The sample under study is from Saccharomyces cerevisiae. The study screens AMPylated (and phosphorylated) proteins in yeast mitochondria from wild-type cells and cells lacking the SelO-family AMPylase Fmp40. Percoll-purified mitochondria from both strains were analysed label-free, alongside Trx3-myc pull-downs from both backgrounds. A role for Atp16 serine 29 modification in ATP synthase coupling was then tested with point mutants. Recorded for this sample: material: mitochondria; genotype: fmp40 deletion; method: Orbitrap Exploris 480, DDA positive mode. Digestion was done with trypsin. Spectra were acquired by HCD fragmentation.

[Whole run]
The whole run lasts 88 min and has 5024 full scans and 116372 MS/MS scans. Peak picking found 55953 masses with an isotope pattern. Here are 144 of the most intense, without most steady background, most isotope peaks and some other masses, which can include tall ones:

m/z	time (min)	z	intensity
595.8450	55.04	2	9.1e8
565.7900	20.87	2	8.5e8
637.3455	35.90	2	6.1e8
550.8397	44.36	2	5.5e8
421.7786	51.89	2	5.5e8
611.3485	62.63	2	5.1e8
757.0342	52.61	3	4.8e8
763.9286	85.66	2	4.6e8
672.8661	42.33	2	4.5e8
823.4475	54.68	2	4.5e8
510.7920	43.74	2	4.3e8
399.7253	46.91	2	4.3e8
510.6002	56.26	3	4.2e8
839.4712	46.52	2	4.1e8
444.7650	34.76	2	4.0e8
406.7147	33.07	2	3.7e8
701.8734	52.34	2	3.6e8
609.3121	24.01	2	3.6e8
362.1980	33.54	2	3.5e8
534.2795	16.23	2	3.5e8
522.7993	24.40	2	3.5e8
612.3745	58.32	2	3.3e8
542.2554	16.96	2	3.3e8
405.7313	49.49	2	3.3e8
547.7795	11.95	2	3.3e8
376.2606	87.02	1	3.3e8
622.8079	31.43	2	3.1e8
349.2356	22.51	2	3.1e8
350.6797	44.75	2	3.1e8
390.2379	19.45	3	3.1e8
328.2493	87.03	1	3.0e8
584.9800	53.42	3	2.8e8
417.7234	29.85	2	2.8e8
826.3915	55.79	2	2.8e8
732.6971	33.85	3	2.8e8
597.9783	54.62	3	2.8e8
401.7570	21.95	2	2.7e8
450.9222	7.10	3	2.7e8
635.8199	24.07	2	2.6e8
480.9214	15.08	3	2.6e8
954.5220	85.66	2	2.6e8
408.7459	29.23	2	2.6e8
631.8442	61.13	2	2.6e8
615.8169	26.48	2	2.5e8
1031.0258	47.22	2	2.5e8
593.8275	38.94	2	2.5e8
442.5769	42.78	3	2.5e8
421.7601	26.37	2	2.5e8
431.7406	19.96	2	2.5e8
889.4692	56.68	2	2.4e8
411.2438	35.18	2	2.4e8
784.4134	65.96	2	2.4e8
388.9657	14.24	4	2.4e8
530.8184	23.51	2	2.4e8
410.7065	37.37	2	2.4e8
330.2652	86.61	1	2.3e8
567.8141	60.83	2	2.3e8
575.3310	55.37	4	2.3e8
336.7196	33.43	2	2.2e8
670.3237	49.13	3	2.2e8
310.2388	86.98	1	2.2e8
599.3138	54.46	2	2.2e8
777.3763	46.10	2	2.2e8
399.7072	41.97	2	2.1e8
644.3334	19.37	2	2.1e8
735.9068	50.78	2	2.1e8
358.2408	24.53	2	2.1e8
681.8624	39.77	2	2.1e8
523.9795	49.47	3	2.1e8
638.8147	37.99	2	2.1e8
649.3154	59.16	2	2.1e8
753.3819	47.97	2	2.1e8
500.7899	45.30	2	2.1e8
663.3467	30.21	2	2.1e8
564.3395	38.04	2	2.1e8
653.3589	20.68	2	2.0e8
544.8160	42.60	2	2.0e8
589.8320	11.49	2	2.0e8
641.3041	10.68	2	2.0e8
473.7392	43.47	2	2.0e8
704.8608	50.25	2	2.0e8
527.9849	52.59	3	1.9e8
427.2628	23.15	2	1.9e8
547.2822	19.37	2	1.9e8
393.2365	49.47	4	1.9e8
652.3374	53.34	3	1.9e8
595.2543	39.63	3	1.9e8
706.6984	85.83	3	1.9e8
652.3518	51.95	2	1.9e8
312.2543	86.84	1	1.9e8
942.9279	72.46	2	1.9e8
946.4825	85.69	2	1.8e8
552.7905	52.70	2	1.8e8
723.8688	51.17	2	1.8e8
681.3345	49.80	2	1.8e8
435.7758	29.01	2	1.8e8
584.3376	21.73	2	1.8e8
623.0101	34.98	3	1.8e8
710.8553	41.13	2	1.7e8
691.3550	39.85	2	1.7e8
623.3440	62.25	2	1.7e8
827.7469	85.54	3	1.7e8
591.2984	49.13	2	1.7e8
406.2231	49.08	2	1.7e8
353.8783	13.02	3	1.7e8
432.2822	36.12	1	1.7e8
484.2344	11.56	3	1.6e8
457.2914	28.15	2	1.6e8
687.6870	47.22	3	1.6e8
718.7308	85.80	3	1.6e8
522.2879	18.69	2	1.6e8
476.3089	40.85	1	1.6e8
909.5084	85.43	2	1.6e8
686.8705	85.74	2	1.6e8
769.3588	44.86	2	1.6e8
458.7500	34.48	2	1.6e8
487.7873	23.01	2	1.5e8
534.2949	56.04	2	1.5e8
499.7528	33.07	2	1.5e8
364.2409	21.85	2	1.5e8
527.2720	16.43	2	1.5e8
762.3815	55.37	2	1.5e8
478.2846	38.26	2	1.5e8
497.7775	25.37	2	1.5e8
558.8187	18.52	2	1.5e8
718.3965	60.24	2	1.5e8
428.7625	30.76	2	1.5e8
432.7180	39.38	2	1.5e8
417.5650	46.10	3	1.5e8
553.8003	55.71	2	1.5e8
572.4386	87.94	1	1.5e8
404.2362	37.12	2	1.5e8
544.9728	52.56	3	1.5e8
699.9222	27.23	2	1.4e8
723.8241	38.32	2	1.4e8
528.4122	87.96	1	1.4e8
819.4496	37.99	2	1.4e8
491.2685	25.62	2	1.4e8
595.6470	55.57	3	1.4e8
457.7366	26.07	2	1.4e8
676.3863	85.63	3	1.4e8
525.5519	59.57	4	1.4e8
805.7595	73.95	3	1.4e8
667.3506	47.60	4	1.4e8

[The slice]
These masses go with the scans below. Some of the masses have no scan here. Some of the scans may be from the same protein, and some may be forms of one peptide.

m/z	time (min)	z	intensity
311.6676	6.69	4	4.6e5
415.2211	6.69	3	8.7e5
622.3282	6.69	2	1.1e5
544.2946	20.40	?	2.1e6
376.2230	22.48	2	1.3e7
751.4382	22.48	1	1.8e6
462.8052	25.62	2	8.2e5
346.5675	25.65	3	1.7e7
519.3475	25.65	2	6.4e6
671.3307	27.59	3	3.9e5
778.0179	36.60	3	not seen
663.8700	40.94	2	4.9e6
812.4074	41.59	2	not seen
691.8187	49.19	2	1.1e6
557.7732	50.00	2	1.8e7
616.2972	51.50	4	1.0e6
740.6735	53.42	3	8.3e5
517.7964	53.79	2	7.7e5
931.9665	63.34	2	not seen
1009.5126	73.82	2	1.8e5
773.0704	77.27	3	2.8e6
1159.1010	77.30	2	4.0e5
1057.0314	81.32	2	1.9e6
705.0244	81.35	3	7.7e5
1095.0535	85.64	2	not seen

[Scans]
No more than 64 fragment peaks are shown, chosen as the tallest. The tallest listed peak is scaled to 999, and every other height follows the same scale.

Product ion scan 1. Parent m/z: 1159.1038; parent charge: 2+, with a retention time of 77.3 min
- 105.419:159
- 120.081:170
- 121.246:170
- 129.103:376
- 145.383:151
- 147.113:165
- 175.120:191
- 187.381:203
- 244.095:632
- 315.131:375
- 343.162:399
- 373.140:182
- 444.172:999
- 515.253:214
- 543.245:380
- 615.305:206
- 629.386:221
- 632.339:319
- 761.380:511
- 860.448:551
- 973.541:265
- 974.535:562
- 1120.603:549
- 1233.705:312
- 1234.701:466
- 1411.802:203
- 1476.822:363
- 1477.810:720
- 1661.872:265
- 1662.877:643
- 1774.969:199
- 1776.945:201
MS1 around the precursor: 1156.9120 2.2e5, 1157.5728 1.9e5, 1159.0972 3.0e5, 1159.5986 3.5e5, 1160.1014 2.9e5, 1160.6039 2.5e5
Suggested sequence: AENEVLGQGWLFLVENNEKK
How sure: near certain
Source protein: Small ribosomal subunit protein mS42 (RSM26, P47141)
Identified fragments: 120.08 [F immonium], 129.10 [y1-H2O], 147.11 [y1], 244.10 [internal EN], 315.13 [b3], 343.16 [internal NEV], 444.17 [b4], 543.25 [b5], 615.31 [y5-NH3], 632.34 [y5], 761.38 [y6], 860.45 [y7], 973.54 [y8], 1120.60 [y9], 1233.71 [y10], 1234.70 [y10 iso1], 1661.87 [y14], 1774.97 [y15]

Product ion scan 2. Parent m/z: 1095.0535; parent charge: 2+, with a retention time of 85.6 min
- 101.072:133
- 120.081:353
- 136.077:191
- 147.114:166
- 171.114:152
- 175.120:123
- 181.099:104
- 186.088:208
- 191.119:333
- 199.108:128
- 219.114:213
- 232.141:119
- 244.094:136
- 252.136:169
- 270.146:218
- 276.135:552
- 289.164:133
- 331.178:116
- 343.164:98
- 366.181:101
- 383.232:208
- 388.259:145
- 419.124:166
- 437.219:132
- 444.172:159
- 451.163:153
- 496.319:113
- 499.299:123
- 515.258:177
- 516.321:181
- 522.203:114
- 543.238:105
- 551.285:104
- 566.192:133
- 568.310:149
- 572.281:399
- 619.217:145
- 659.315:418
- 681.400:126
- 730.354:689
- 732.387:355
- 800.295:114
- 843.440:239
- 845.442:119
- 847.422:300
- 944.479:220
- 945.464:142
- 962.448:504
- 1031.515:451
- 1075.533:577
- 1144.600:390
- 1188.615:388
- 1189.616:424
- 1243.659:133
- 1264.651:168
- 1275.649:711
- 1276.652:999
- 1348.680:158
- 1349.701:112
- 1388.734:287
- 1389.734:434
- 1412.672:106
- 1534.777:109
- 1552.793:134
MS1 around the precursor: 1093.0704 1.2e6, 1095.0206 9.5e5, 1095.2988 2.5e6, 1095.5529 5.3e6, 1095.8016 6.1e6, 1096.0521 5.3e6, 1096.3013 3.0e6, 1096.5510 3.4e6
Compared with scan 1, this peptide measures about 128.10 Da lighter. Recurring here: scan 1's b4, b5 and y1. Moved by the same mass: that scan's y8 to 845.44 (y7 here).
Suggested sequence: AENEVLGQGWLFLVENNEK
How sure: very likely
Source protein: Small ribosomal subunit protein mS42 (RSM26, P47141)
Identified fragments: 101.07 [Q immonium], 120.08 [F immonium], 147.11 [y1], 444.17 [b4], 543.24 [b5], 730.35 [y12-NH3²⁺], 845.44 [y7], 1348.68 [y11]

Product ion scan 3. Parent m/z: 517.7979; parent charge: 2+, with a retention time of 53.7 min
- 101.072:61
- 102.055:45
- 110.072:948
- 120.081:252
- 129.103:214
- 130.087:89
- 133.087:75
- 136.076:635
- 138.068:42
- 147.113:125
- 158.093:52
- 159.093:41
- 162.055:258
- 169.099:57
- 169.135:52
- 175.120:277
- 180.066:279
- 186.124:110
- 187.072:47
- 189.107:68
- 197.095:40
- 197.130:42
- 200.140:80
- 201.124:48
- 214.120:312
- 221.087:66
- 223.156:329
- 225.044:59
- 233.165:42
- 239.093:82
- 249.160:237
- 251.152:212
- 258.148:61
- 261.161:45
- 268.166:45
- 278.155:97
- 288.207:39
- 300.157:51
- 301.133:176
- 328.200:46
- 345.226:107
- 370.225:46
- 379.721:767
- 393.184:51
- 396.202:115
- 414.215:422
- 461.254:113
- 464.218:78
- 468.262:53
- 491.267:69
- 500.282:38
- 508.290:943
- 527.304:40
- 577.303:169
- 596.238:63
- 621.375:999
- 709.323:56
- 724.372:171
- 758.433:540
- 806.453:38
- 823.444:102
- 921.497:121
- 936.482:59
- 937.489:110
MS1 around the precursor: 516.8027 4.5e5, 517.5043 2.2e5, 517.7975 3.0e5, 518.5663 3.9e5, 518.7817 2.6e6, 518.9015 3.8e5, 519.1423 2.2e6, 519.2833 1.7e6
Suggested sequence: LYHIYGLR
How sure: near certain
Source protein: Large ribosomal subunit protein uL23m (MRP20, P32387)
Identified fragments: 110.07 [H immonium], 136.08 [Y immonium], 158.09 [y1-NH3], 175.12 [y1], 223.16 [internal HI-CO], 249.16 [a2], 251.15 [internal HI], 288.21 [y2], 301.13 [internal YH], 328.20 [y3-NH3], 345.23 [y3], 379.72 [y6²⁺], 396.20 [b3-H2O], 414.22 [b3], 461.25 [y7²⁺], 491.27 [y4-NH3], 508.29 [y4], 527.30 [b4], 621.38 [y5], 758.43 [y6], 921.50 [y7]

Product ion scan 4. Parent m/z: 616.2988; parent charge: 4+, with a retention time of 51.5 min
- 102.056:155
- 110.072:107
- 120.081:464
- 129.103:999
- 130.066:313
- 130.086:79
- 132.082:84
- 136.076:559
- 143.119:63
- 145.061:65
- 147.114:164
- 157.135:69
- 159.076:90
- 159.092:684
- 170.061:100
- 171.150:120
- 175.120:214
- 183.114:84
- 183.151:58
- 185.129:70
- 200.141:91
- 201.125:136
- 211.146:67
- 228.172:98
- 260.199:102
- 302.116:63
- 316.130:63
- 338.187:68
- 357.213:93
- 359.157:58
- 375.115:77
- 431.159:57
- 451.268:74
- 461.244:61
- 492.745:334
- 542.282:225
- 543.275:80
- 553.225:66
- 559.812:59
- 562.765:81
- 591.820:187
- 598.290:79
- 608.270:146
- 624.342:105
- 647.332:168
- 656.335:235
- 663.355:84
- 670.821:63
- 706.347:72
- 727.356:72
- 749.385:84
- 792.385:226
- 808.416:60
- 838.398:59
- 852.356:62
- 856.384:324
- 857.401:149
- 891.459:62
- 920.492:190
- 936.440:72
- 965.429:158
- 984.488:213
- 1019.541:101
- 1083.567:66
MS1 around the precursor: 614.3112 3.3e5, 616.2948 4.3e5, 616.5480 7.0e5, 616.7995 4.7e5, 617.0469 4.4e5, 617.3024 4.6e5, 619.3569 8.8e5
Suggested sequence: IKDSFN(deam)GSDWEVVKEEM(ox)IYR
How sure: near certain
Source protein: Small ribosomal subunit protein mS42 (RSM26, P47141)
Identified fragments: 102.06 [E immonium], 120.08 [F immonium], 136.08 [Y immonium], 145.06 [internal GS], 159.09 [W immonium], 175.12 [y1], 228.17 [internal VK], 302.12 [internal DW], 316.13 [internal WE], 338.19 [y2], 357.21 [b3], 375.12 [internal N(deam)GSD], 431.16 [internal DWE], 451.27 [y3], 492.75 [y7²⁺], 542.28 [y8²⁺], 591.82 [y9²⁺], 598.29 [y4], 624.34 [y10-CH4SO²⁺], 647.33 [y10-H2O²⁺], 656.34 [y10²⁺], 663.36 [y5-CH4SO], 706.35 [b6], 727.36 [y5], 749.39 [y11²⁺], 838.40 [y6-H2O], 856.38 [y6], 920.49 [y7-CH4SO], 936.44 [y15²⁺], 965.43 [b9], 984.49 [y7], 1083.57 [y8]

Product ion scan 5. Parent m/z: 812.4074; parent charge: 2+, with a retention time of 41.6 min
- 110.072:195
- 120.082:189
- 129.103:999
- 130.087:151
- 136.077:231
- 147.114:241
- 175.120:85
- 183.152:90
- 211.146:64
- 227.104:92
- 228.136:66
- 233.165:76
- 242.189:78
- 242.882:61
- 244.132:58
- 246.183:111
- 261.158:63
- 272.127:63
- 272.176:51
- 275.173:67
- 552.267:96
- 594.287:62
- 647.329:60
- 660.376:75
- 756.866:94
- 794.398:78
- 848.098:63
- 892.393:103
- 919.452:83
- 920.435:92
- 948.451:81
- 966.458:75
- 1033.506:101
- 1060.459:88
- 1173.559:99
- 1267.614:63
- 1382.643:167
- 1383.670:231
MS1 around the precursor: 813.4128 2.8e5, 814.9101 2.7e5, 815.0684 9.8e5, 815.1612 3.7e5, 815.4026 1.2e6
Suggested sequence: IKDSFNGSDWEVVK
How sure: near certain
Source protein: Small ribosomal subunit protein mS42 (RSM26, P47141)
Identified fragments: 120.08 [F immonium], 129.10 [y1-H2O], 130.09 [y1-NH3], 147.11 [y1], 242.19 [b2], 246.18 [y2], 660.38 [y5], 919.45 [y8], 1033.51 [y9], 1267.61 [y11], 1382.64 [y12]

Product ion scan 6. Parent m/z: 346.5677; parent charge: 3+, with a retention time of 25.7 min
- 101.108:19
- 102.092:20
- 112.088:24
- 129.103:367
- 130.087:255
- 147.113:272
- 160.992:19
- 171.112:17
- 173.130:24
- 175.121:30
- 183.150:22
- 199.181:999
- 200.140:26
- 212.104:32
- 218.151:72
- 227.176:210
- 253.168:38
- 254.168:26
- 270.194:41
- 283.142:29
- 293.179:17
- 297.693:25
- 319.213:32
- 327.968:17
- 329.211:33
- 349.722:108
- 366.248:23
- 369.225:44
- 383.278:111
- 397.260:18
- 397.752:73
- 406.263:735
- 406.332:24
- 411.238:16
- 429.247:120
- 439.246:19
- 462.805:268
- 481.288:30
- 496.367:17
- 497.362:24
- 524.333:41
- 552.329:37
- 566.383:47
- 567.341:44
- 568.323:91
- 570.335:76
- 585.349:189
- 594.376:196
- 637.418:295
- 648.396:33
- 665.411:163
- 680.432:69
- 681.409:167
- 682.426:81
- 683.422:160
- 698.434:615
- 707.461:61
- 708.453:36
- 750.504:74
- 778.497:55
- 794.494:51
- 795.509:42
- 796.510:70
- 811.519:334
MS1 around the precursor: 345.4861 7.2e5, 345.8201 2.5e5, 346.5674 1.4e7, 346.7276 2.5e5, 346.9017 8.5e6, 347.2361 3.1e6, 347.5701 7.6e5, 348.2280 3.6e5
Suggested sequence: IILLRPNAK
How sure: near certain
Source protein: Large ribosomal subunit protein uL23m (MRP20, P32387)
Identified fragments: 101.11 [K immonium], 112.09 [R-NH3 immonium], 129.10 [y1-H2O], 130.09 [y1-NH3], 147.11 [y1], 199.18 [a2], 200.14 [y2-H2O], 212.10 [internal PN], 218.15 [y2], 227.18 [b2], 270.19 [internal LR], 283.14 [internal PNA], 293.18 [y5²⁺], 349.72 [y6²⁺], 383.28 [internal LLR], 397.75 [y7-NH3²⁺], 406.26 [y7²⁺], 411.24 [y4-H2O], 429.25 [y4], 439.25 [internal RPNA], 462.81 [y8²⁺], 481.29 [internal LRPN], 568.32 [y5-NH3], 585.35 [y5], 681.41 [y6-NH3], 698.43 [y6], 794.49 [y7-NH3], 811.52 [y7]

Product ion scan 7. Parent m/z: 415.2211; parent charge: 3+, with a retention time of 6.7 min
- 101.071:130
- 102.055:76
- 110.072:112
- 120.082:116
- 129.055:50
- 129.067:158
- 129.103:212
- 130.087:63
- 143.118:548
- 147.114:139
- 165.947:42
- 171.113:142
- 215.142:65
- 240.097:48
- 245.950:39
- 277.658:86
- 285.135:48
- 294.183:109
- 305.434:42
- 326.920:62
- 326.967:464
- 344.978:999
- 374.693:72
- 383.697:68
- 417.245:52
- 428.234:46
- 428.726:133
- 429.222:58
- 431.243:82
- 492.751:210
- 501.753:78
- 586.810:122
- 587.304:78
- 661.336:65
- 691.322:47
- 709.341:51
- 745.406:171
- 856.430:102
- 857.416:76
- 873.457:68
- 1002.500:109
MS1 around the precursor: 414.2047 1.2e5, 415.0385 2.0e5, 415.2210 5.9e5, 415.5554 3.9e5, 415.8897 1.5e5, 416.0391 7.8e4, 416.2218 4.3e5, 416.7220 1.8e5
Suggested sequence: AGIEQGKEHFK
How sure: near certain
Source protein: Large ribosomal subunit protein uL23m (MRP20, P32387)
Identified fragments: 101.07 [a2], 102.06 [E immonium], 110.07 [H immonium], 120.08 [F immonium], 129.07 [b2], 129.10 [y1-H2O], 130.09 [y1-NH3], 147.11 [y1], 294.18 [y2], 428.23 [y7-H2O²⁺], 428.73 [y7-NH3²⁺], 431.24 [y3], 492.75 [y8-H2O²⁺], 501.75 [y8²⁺], 586.81 [y10²⁺], 745.41 [y6], 856.43 [y7-NH3], 873.46 [y7], 1002.50 [y8]

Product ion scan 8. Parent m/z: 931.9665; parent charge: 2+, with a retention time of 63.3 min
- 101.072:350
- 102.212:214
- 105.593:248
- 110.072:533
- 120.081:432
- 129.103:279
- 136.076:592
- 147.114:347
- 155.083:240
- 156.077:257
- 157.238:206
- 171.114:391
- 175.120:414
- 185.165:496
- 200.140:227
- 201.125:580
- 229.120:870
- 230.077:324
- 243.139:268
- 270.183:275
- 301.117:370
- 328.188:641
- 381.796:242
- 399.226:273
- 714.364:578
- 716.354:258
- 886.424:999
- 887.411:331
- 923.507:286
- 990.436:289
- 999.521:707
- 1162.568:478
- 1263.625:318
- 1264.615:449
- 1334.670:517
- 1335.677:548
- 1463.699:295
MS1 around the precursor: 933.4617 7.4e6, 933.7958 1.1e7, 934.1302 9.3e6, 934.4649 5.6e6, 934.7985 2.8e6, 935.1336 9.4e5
Suggested sequence: DIVAEATYLGDHTMAVR selected as M+1
How sure: near certain
Source protein: Cytochrome c oxidase subunit 3 (COX3, P00420)
Identified fragments: 110.07 [H immonium], 136.08 [Y immonium], 171.11 [internal VA], 175.12 [y1], 201.13 [a2], 229.12 [b2], 328.19 [b3], 399.23 [b4], 714.36 [y6], 886.42 [y8], 999.52 [y9], 1162.57 [y10], 1263.63 [y11], 1334.67 [y12], 1335.68 [y12 iso1], 1463.70 [y13]

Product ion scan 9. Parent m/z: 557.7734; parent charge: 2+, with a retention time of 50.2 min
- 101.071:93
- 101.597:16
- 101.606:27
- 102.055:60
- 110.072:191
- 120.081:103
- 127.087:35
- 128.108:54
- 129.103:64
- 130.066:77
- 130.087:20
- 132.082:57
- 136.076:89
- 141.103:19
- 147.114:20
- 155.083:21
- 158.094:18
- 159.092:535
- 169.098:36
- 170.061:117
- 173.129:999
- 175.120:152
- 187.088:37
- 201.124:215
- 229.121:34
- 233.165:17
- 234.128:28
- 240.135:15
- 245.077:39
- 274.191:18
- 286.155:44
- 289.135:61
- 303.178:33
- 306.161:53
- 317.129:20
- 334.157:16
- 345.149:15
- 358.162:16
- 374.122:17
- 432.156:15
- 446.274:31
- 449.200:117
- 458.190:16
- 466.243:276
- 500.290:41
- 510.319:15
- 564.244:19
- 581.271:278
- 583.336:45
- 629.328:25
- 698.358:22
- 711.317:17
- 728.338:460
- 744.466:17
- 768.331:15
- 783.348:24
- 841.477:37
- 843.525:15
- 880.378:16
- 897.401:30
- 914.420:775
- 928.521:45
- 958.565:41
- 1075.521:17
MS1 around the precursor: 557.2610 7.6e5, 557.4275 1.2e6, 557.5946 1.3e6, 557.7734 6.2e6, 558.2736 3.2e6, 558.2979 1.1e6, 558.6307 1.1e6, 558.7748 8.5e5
Suggested sequence: TVWFDYQR
How sure: near certain
Source protein: Small ribosomal subunit protein mS42 (RSM26, P47141)
Identified fragments: 101.07 [Q immonium], 120.08 [F immonium], 136.08 [Y immonium], 158.09 [y1-NH3], 159.09 [W immonium], 173.13 [a2], 175.12 [y1], 201.12 [b2], 286.16 [y2-NH3], 303.18 [y2], 306.16 [internal WF-CO], 334.16 [internal WF], 449.20 [y6-NH3²⁺], 466.24 [y3], 564.24 [y4-NH3], 581.27 [y4], 711.32 [y5-NH3], 728.34 [y5], 897.40 [y6-NH3], 914.42 [y6]

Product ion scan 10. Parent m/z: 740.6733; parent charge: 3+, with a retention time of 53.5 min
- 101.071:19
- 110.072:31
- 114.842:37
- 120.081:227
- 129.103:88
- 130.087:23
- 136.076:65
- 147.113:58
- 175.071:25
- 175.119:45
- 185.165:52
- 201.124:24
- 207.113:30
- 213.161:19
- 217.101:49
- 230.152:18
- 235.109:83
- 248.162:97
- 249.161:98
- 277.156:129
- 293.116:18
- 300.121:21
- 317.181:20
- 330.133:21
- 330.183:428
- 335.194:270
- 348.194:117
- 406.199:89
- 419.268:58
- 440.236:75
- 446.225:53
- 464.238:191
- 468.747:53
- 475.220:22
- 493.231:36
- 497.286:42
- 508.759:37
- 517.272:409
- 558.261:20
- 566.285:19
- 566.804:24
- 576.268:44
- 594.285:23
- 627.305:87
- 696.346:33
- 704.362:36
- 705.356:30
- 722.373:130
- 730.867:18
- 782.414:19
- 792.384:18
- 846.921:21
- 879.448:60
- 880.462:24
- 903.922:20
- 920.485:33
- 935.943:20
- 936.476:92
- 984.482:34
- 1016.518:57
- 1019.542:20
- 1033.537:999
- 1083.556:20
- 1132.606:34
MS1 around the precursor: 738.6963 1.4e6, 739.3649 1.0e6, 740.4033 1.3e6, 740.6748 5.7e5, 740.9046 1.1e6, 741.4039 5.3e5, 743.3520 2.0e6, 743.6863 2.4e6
Compared with scan 4, the neutral mass is about 242.17 Da lighter. Recurring here: that scan's y1, y7 and y8.
Suggested sequence: DSFNGSDWEVVKEEM(ox)IYR
How sure: toss-up
Source protein: Small ribosomal subunit protein mS42 (RSM26, P47141), if the peptide is right
Identified fragments: 120.08 [F immonium], 136.08 [Y immonium], 175.07 [a2], 175.12 [y1], 792.38 [y6-CH4SO], 920.49 [y7-CH4SO], 935.94 [y15²⁺], 984.48 [y7], 1083.56 [y8]

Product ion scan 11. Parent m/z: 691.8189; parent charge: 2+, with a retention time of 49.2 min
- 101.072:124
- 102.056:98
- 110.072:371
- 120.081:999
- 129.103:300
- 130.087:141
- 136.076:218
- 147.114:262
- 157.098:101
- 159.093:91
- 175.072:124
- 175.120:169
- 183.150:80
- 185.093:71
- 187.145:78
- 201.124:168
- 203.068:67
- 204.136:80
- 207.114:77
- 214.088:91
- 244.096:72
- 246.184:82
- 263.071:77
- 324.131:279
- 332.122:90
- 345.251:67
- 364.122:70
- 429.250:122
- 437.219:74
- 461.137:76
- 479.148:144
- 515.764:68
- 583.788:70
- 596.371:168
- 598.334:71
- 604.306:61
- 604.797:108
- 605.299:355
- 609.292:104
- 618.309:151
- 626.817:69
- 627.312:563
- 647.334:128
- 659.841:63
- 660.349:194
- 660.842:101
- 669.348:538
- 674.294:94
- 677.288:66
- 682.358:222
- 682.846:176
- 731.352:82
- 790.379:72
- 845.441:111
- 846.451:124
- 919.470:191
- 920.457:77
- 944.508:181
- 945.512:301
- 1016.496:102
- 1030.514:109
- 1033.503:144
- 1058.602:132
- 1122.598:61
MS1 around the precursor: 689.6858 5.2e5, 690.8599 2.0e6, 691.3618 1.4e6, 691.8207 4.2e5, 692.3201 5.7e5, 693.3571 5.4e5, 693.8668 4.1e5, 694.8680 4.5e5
Relative to scan 5, this peptide measures about 241.18 Da lighter. The peaks in common include scan 5's y1, y2, y8 and y9.
Suggested sequence: DSFNGSDWEVVK
How sure: near certain
Source protein: Small ribosomal subunit protein mS42 (RSM26, P47141)
Identified fragments: 102.06 [E immonium], 120.08 [F immonium], 129.10 [y1-H2O], 130.09 [y1-NH3], 147.11 [y1], 159.09 [W immonium], 175.07 [a2], 203.07 [b2], 246.18 [y2], 332.12 [b3-H2O], 345.25 [y3], 919.47 [y8], 1033.50 [y9]

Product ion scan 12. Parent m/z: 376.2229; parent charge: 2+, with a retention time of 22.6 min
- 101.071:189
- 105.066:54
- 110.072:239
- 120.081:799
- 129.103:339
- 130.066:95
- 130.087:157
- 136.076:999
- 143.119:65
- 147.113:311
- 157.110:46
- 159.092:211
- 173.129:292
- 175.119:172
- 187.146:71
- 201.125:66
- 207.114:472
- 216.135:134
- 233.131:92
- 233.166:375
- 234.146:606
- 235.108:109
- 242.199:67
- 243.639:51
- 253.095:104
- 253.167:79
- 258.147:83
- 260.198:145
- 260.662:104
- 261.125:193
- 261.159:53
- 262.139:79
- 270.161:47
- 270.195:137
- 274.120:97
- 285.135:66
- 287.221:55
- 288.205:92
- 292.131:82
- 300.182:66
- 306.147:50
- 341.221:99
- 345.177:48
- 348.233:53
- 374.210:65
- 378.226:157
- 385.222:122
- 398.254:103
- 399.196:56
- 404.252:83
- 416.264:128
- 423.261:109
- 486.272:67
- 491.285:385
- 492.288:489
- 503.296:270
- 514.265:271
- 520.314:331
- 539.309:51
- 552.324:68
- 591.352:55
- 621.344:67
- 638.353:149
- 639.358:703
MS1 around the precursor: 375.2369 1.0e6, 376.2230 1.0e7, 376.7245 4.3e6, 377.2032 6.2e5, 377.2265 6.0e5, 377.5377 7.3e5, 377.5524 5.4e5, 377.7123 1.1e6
Suggested sequence: IFSGISK
How sure: very likely
Source protein: Small ribosomal subunit protein mS42 (RSM26, P47141)
Identified fragments: 120.08 [F immonium], 129.10 [y1-H2O], 130.09 [y1-NH3], 147.11 [y1], 216.14 [y2-H2O], 233.17 [a2], 234.15 [y2], 258.15 [internal SGI], 261.16 [b2], 274.12 [internal FSG-H2O], 292.13 [internal FSG], 345.18 [internal SGIS], 404.25 [y4], 491.29 [y5], 638.35 [y6]

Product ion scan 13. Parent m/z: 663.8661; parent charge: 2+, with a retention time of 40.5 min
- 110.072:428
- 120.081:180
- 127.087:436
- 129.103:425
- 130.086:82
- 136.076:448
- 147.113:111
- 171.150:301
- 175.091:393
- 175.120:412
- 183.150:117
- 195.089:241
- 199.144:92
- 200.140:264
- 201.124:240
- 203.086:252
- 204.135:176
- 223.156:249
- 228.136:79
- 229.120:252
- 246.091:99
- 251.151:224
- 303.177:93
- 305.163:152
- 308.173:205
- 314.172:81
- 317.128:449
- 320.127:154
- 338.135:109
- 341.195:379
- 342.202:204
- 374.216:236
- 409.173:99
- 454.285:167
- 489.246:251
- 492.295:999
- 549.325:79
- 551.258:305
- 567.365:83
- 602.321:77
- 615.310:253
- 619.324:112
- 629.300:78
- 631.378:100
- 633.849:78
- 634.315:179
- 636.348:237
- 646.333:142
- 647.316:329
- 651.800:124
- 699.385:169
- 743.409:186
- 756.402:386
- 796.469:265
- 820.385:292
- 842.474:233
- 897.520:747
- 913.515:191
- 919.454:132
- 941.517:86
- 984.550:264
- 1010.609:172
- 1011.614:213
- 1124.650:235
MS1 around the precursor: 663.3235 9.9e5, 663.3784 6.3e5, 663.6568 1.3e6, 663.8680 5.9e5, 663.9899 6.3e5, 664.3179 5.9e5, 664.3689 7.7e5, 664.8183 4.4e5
Suggested sequence: AMNITTQLLHGK
How sure: near certain
Source protein: Large ribosomal subunit protein uL23m (MRP20, P32387)
Identified fragments: 110.07 [H immonium], 129.10 [y1-H2O], 130.09 [y1-NH3], 147.11 [y1], 175.09 [a2], 203.09 [b2], 204.14 [y2], 308.17 [internal LHG], 317.13 [b3], 341.20 [y3], 454.29 [y4], 492.30 [internal QLLH], 567.37 [y5], 796.47 [y7], 897.52 [y8], 1010.61 [y9], 1011.61 [y9 iso1], 1124.65 [y10]

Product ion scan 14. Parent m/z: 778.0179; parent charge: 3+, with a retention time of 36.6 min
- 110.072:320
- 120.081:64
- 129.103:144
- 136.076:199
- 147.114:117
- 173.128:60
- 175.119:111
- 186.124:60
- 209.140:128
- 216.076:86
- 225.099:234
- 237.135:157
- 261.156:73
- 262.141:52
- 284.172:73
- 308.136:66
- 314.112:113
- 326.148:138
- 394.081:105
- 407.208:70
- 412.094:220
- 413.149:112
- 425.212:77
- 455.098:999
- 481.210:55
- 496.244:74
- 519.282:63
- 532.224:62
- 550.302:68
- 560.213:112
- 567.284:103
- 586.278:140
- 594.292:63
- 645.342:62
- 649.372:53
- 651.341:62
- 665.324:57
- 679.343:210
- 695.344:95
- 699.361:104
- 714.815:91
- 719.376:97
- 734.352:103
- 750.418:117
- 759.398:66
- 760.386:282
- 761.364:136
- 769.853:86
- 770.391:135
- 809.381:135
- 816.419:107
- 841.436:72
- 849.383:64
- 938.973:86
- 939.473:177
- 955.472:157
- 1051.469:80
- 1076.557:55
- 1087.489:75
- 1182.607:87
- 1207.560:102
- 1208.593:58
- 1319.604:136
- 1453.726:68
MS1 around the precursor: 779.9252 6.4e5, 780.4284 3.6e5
Suggested sequence: unidentified

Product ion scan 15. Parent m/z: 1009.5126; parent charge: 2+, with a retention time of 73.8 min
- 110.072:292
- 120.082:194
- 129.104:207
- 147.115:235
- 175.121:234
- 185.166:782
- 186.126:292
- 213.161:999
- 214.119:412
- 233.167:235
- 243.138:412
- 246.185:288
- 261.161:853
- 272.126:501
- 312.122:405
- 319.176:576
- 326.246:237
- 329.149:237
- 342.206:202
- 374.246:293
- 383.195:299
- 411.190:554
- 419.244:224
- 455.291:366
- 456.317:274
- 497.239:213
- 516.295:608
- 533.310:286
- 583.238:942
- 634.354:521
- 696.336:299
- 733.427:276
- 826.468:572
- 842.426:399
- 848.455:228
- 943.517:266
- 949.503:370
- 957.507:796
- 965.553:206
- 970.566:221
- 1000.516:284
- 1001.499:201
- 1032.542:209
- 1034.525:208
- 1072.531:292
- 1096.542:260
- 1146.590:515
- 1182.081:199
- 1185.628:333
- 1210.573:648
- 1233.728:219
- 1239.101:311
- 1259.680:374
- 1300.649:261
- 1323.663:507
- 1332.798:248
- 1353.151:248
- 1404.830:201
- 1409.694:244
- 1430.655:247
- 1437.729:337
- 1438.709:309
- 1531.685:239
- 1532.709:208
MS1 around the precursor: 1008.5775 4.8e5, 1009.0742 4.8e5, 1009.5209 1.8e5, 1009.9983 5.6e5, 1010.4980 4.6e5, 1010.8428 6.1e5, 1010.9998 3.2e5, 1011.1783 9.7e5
Suggested sequence: LFILTSNNN(deam)GTPYYFPR
How sure: toss-up
Could also be: LFILTSN(deam)NNGTPYYFPR (long shot); LFILTSNN(deam)NGTPYYFPR (long shot)
The peaks do not settle the modification site.
Source protein: Small ribosomal subunit protein mS42 (RSM26, P47141), if the peptide is right
Identified fragments under the best match: 120.08 [F immonium], 175.12 [y1], 233.17 [a2], 261.16 [b2], 374.25 [b3], 419.24 [y3], 842.43 [y6], 1000.52 [prec-H2O²⁺], 1001.50 [b9-NH3], 1430.66 [y12], 1531.69 [y13]

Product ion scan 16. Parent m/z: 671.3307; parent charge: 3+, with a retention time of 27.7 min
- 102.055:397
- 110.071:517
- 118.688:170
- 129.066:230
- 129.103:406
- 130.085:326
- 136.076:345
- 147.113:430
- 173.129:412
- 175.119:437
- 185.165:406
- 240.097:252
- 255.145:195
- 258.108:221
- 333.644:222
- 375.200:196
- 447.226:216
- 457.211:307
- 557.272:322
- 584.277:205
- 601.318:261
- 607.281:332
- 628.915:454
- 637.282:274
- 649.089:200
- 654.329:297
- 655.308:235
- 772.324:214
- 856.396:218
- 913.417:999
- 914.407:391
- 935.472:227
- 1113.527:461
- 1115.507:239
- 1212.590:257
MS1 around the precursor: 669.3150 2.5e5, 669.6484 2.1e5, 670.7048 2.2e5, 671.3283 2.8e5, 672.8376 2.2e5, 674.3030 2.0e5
Suggested sequence: EQNSEIVVSIGGGSAHDNAK
How sure: very likely
Source protein: Alcohol dehydrogenase 4 (ADH4, P10127)
Identified fragments: 102.06 [a1], 110.07 [H immonium], 129.10 [y1-H2O], 130.09 [y1-NH3], 147.11 [y1], 240.10 [b2-H2O], 258.11 [b2], 447.23 [y4], 457.21 [y10²⁺], 557.27 [y12²⁺], 584.28 [y5], 655.31 [y6], 856.40 [y9], 913.42 [y10], 1113.53 [y12], 1212.59 [y13]

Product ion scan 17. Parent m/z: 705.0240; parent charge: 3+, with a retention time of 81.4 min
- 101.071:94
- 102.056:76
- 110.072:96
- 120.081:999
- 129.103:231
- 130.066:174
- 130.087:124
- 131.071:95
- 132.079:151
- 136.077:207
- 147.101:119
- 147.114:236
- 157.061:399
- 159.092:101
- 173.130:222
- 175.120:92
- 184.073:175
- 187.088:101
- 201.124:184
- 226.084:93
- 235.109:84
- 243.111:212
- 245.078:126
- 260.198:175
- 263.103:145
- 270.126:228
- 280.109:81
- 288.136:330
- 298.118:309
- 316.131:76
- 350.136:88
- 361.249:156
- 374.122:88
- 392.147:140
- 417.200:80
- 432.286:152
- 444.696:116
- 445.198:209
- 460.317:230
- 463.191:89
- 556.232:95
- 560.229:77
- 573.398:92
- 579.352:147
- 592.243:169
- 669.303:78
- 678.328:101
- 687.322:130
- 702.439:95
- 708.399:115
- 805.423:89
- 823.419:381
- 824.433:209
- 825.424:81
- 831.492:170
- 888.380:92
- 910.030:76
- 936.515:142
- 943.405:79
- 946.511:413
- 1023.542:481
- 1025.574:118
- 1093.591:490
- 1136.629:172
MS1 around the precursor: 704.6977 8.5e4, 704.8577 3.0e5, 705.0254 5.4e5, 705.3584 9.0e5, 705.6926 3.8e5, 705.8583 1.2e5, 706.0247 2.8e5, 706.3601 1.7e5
Suggested sequence: NQSFDLNSAISIDEFATLK
How sure: near certain
Source protein: Small ribosomal subunit protein mS42 (RSM26, P47141)
Identified fragments: 101.07 [Q immonium], 102.06 [E immonium], 120.08 [F immonium], 129.10 [y1-H2O], 130.09 [y1-NH3], 147.11 [y1], 226.08 [b2-NH3], 243.11 [b2], 260.20 [y2], 350.14 [internal SFD], 361.25 [y3], 392.15 [internal DEF], 432.29 [y4], 445.20 [internal SIDE], 579.35 [y5], 592.24 [b5], 687.32 [b6-H2O], 708.40 [y6], 805.42 [y7-H2O], 823.42 [y7], 888.38 [b8-H2O], 936.52 [y8], 1023.54 [y9], 1136.63 [y10]

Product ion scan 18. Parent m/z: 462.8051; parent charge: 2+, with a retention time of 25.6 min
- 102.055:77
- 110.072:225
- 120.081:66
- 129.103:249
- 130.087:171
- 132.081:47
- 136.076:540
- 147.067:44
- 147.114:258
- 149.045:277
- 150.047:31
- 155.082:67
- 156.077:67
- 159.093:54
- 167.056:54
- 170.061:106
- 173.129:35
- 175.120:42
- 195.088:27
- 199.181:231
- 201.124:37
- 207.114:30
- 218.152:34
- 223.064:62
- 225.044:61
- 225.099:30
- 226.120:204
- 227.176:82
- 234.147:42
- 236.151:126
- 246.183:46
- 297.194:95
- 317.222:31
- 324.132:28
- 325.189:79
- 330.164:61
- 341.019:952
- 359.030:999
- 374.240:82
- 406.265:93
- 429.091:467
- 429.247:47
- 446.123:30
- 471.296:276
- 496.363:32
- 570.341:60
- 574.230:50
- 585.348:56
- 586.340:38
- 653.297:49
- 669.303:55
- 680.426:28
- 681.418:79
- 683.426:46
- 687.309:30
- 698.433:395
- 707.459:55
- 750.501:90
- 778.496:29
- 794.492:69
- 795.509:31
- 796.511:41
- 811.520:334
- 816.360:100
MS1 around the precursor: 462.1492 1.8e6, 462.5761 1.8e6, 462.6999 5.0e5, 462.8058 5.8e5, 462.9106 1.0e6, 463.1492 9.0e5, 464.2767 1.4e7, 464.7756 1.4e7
Relative to scan 6, this peptide measures about 113.09 Da lighter. The two peak together, so the shorter may have broken off the longer in the ion source. Recurring here: that scan's b2, y1, y2, y4, y5, y6, y7 and y7²⁺.
Suggested sequence: ILLRPNAK
How sure: near certain
Source protein: Large ribosomal subunit protein uL23m (MRP20, P32387)
Identified fragments: 129.10 [y1-H2O], 130.09 [y1-NH3], 147.11 [y1], 199.18 [a2], 201.12 [y2-NH3], 218.15 [y2], 227.18 [b2], 406.27 [y7²⁺], 429.25 [y4], 496.36 [b4], 585.35 [y5], 698.43 [y6], 707.46 [b6], 750.50 [a7], 778.50 [b7], 794.49 [y7-NH3], 811.52 [y7]

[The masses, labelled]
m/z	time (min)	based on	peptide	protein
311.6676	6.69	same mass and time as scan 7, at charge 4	AGIEQGKEHFK	MRP20
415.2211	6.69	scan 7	AGIEQGKEHFK	MRP20
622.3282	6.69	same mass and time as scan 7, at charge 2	AGIEQGKEHFK	MRP20
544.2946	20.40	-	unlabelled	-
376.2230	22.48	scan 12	IFSGISK	RSM26
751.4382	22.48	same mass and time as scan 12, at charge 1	IFSGISK	RSM26
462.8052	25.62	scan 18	ILLRPNAK	MRP20
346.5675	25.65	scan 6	IILLRPNAK	MRP20
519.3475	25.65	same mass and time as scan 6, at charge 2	IILLRPNAK	MRP20
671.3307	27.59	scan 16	EQNSEIVVSIGGGSAHDNAK	ADH4
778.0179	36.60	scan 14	unlabelled	-
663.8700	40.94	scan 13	AMNITTQLLHGK	MRP20
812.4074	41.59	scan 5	IKDSFNGSDWEVVK	RSM26
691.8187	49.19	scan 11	DSFNGSDWEVVK	RSM26
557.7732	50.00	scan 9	TVWFDYQR	RSM26
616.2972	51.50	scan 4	IKDSFN(deam)GSDWEVVKEEM(ox)IYR	RSM26
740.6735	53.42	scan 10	DSFNGSDWEVVKEEM(ox)IYR (uncertain)	RSM26, if the peptide is right
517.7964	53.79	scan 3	LYHIYGLR	MRP20
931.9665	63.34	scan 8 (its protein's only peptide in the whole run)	DIVAEATYLGDHTMAVR selected as M+1	COX3 (rests on one peptide)
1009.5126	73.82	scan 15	LFILTSNNN(deam)GTPYYFPR (uncertain)	RSM26, if the peptide is right
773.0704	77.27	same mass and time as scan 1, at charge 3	AENEVLGQGWLFLVENNEKK	RSM26
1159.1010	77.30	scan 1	AENEVLGQGWLFLVENNEKK	RSM26
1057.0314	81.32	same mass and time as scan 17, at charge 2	NQSFDLNSAISIDEFATLK	RSM26
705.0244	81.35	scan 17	NQSFDLNSAISIDEFATLK	RSM26
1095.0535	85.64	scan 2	AENEVLGQGWLFLVENNEK	RSM26

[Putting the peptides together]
- Scans 1, 2, 4, 5, 9, 11, 12 and 17: 8 peptides of Small ribosomal subunit protein mS42 (RSM26, P47141). These scans cover residues 36-43, 123-162, 180-198 and 260-266 of its 266 residues. Scans 10 and 15 may belong here too.
- Scans 3, 6, 7, 13 and 18: 5 peptides of Large ribosomal subunit protein uL23m (MRP20, P32387). These scans cover residues 68-78, 91-99 and 122-141 of its 263 residues.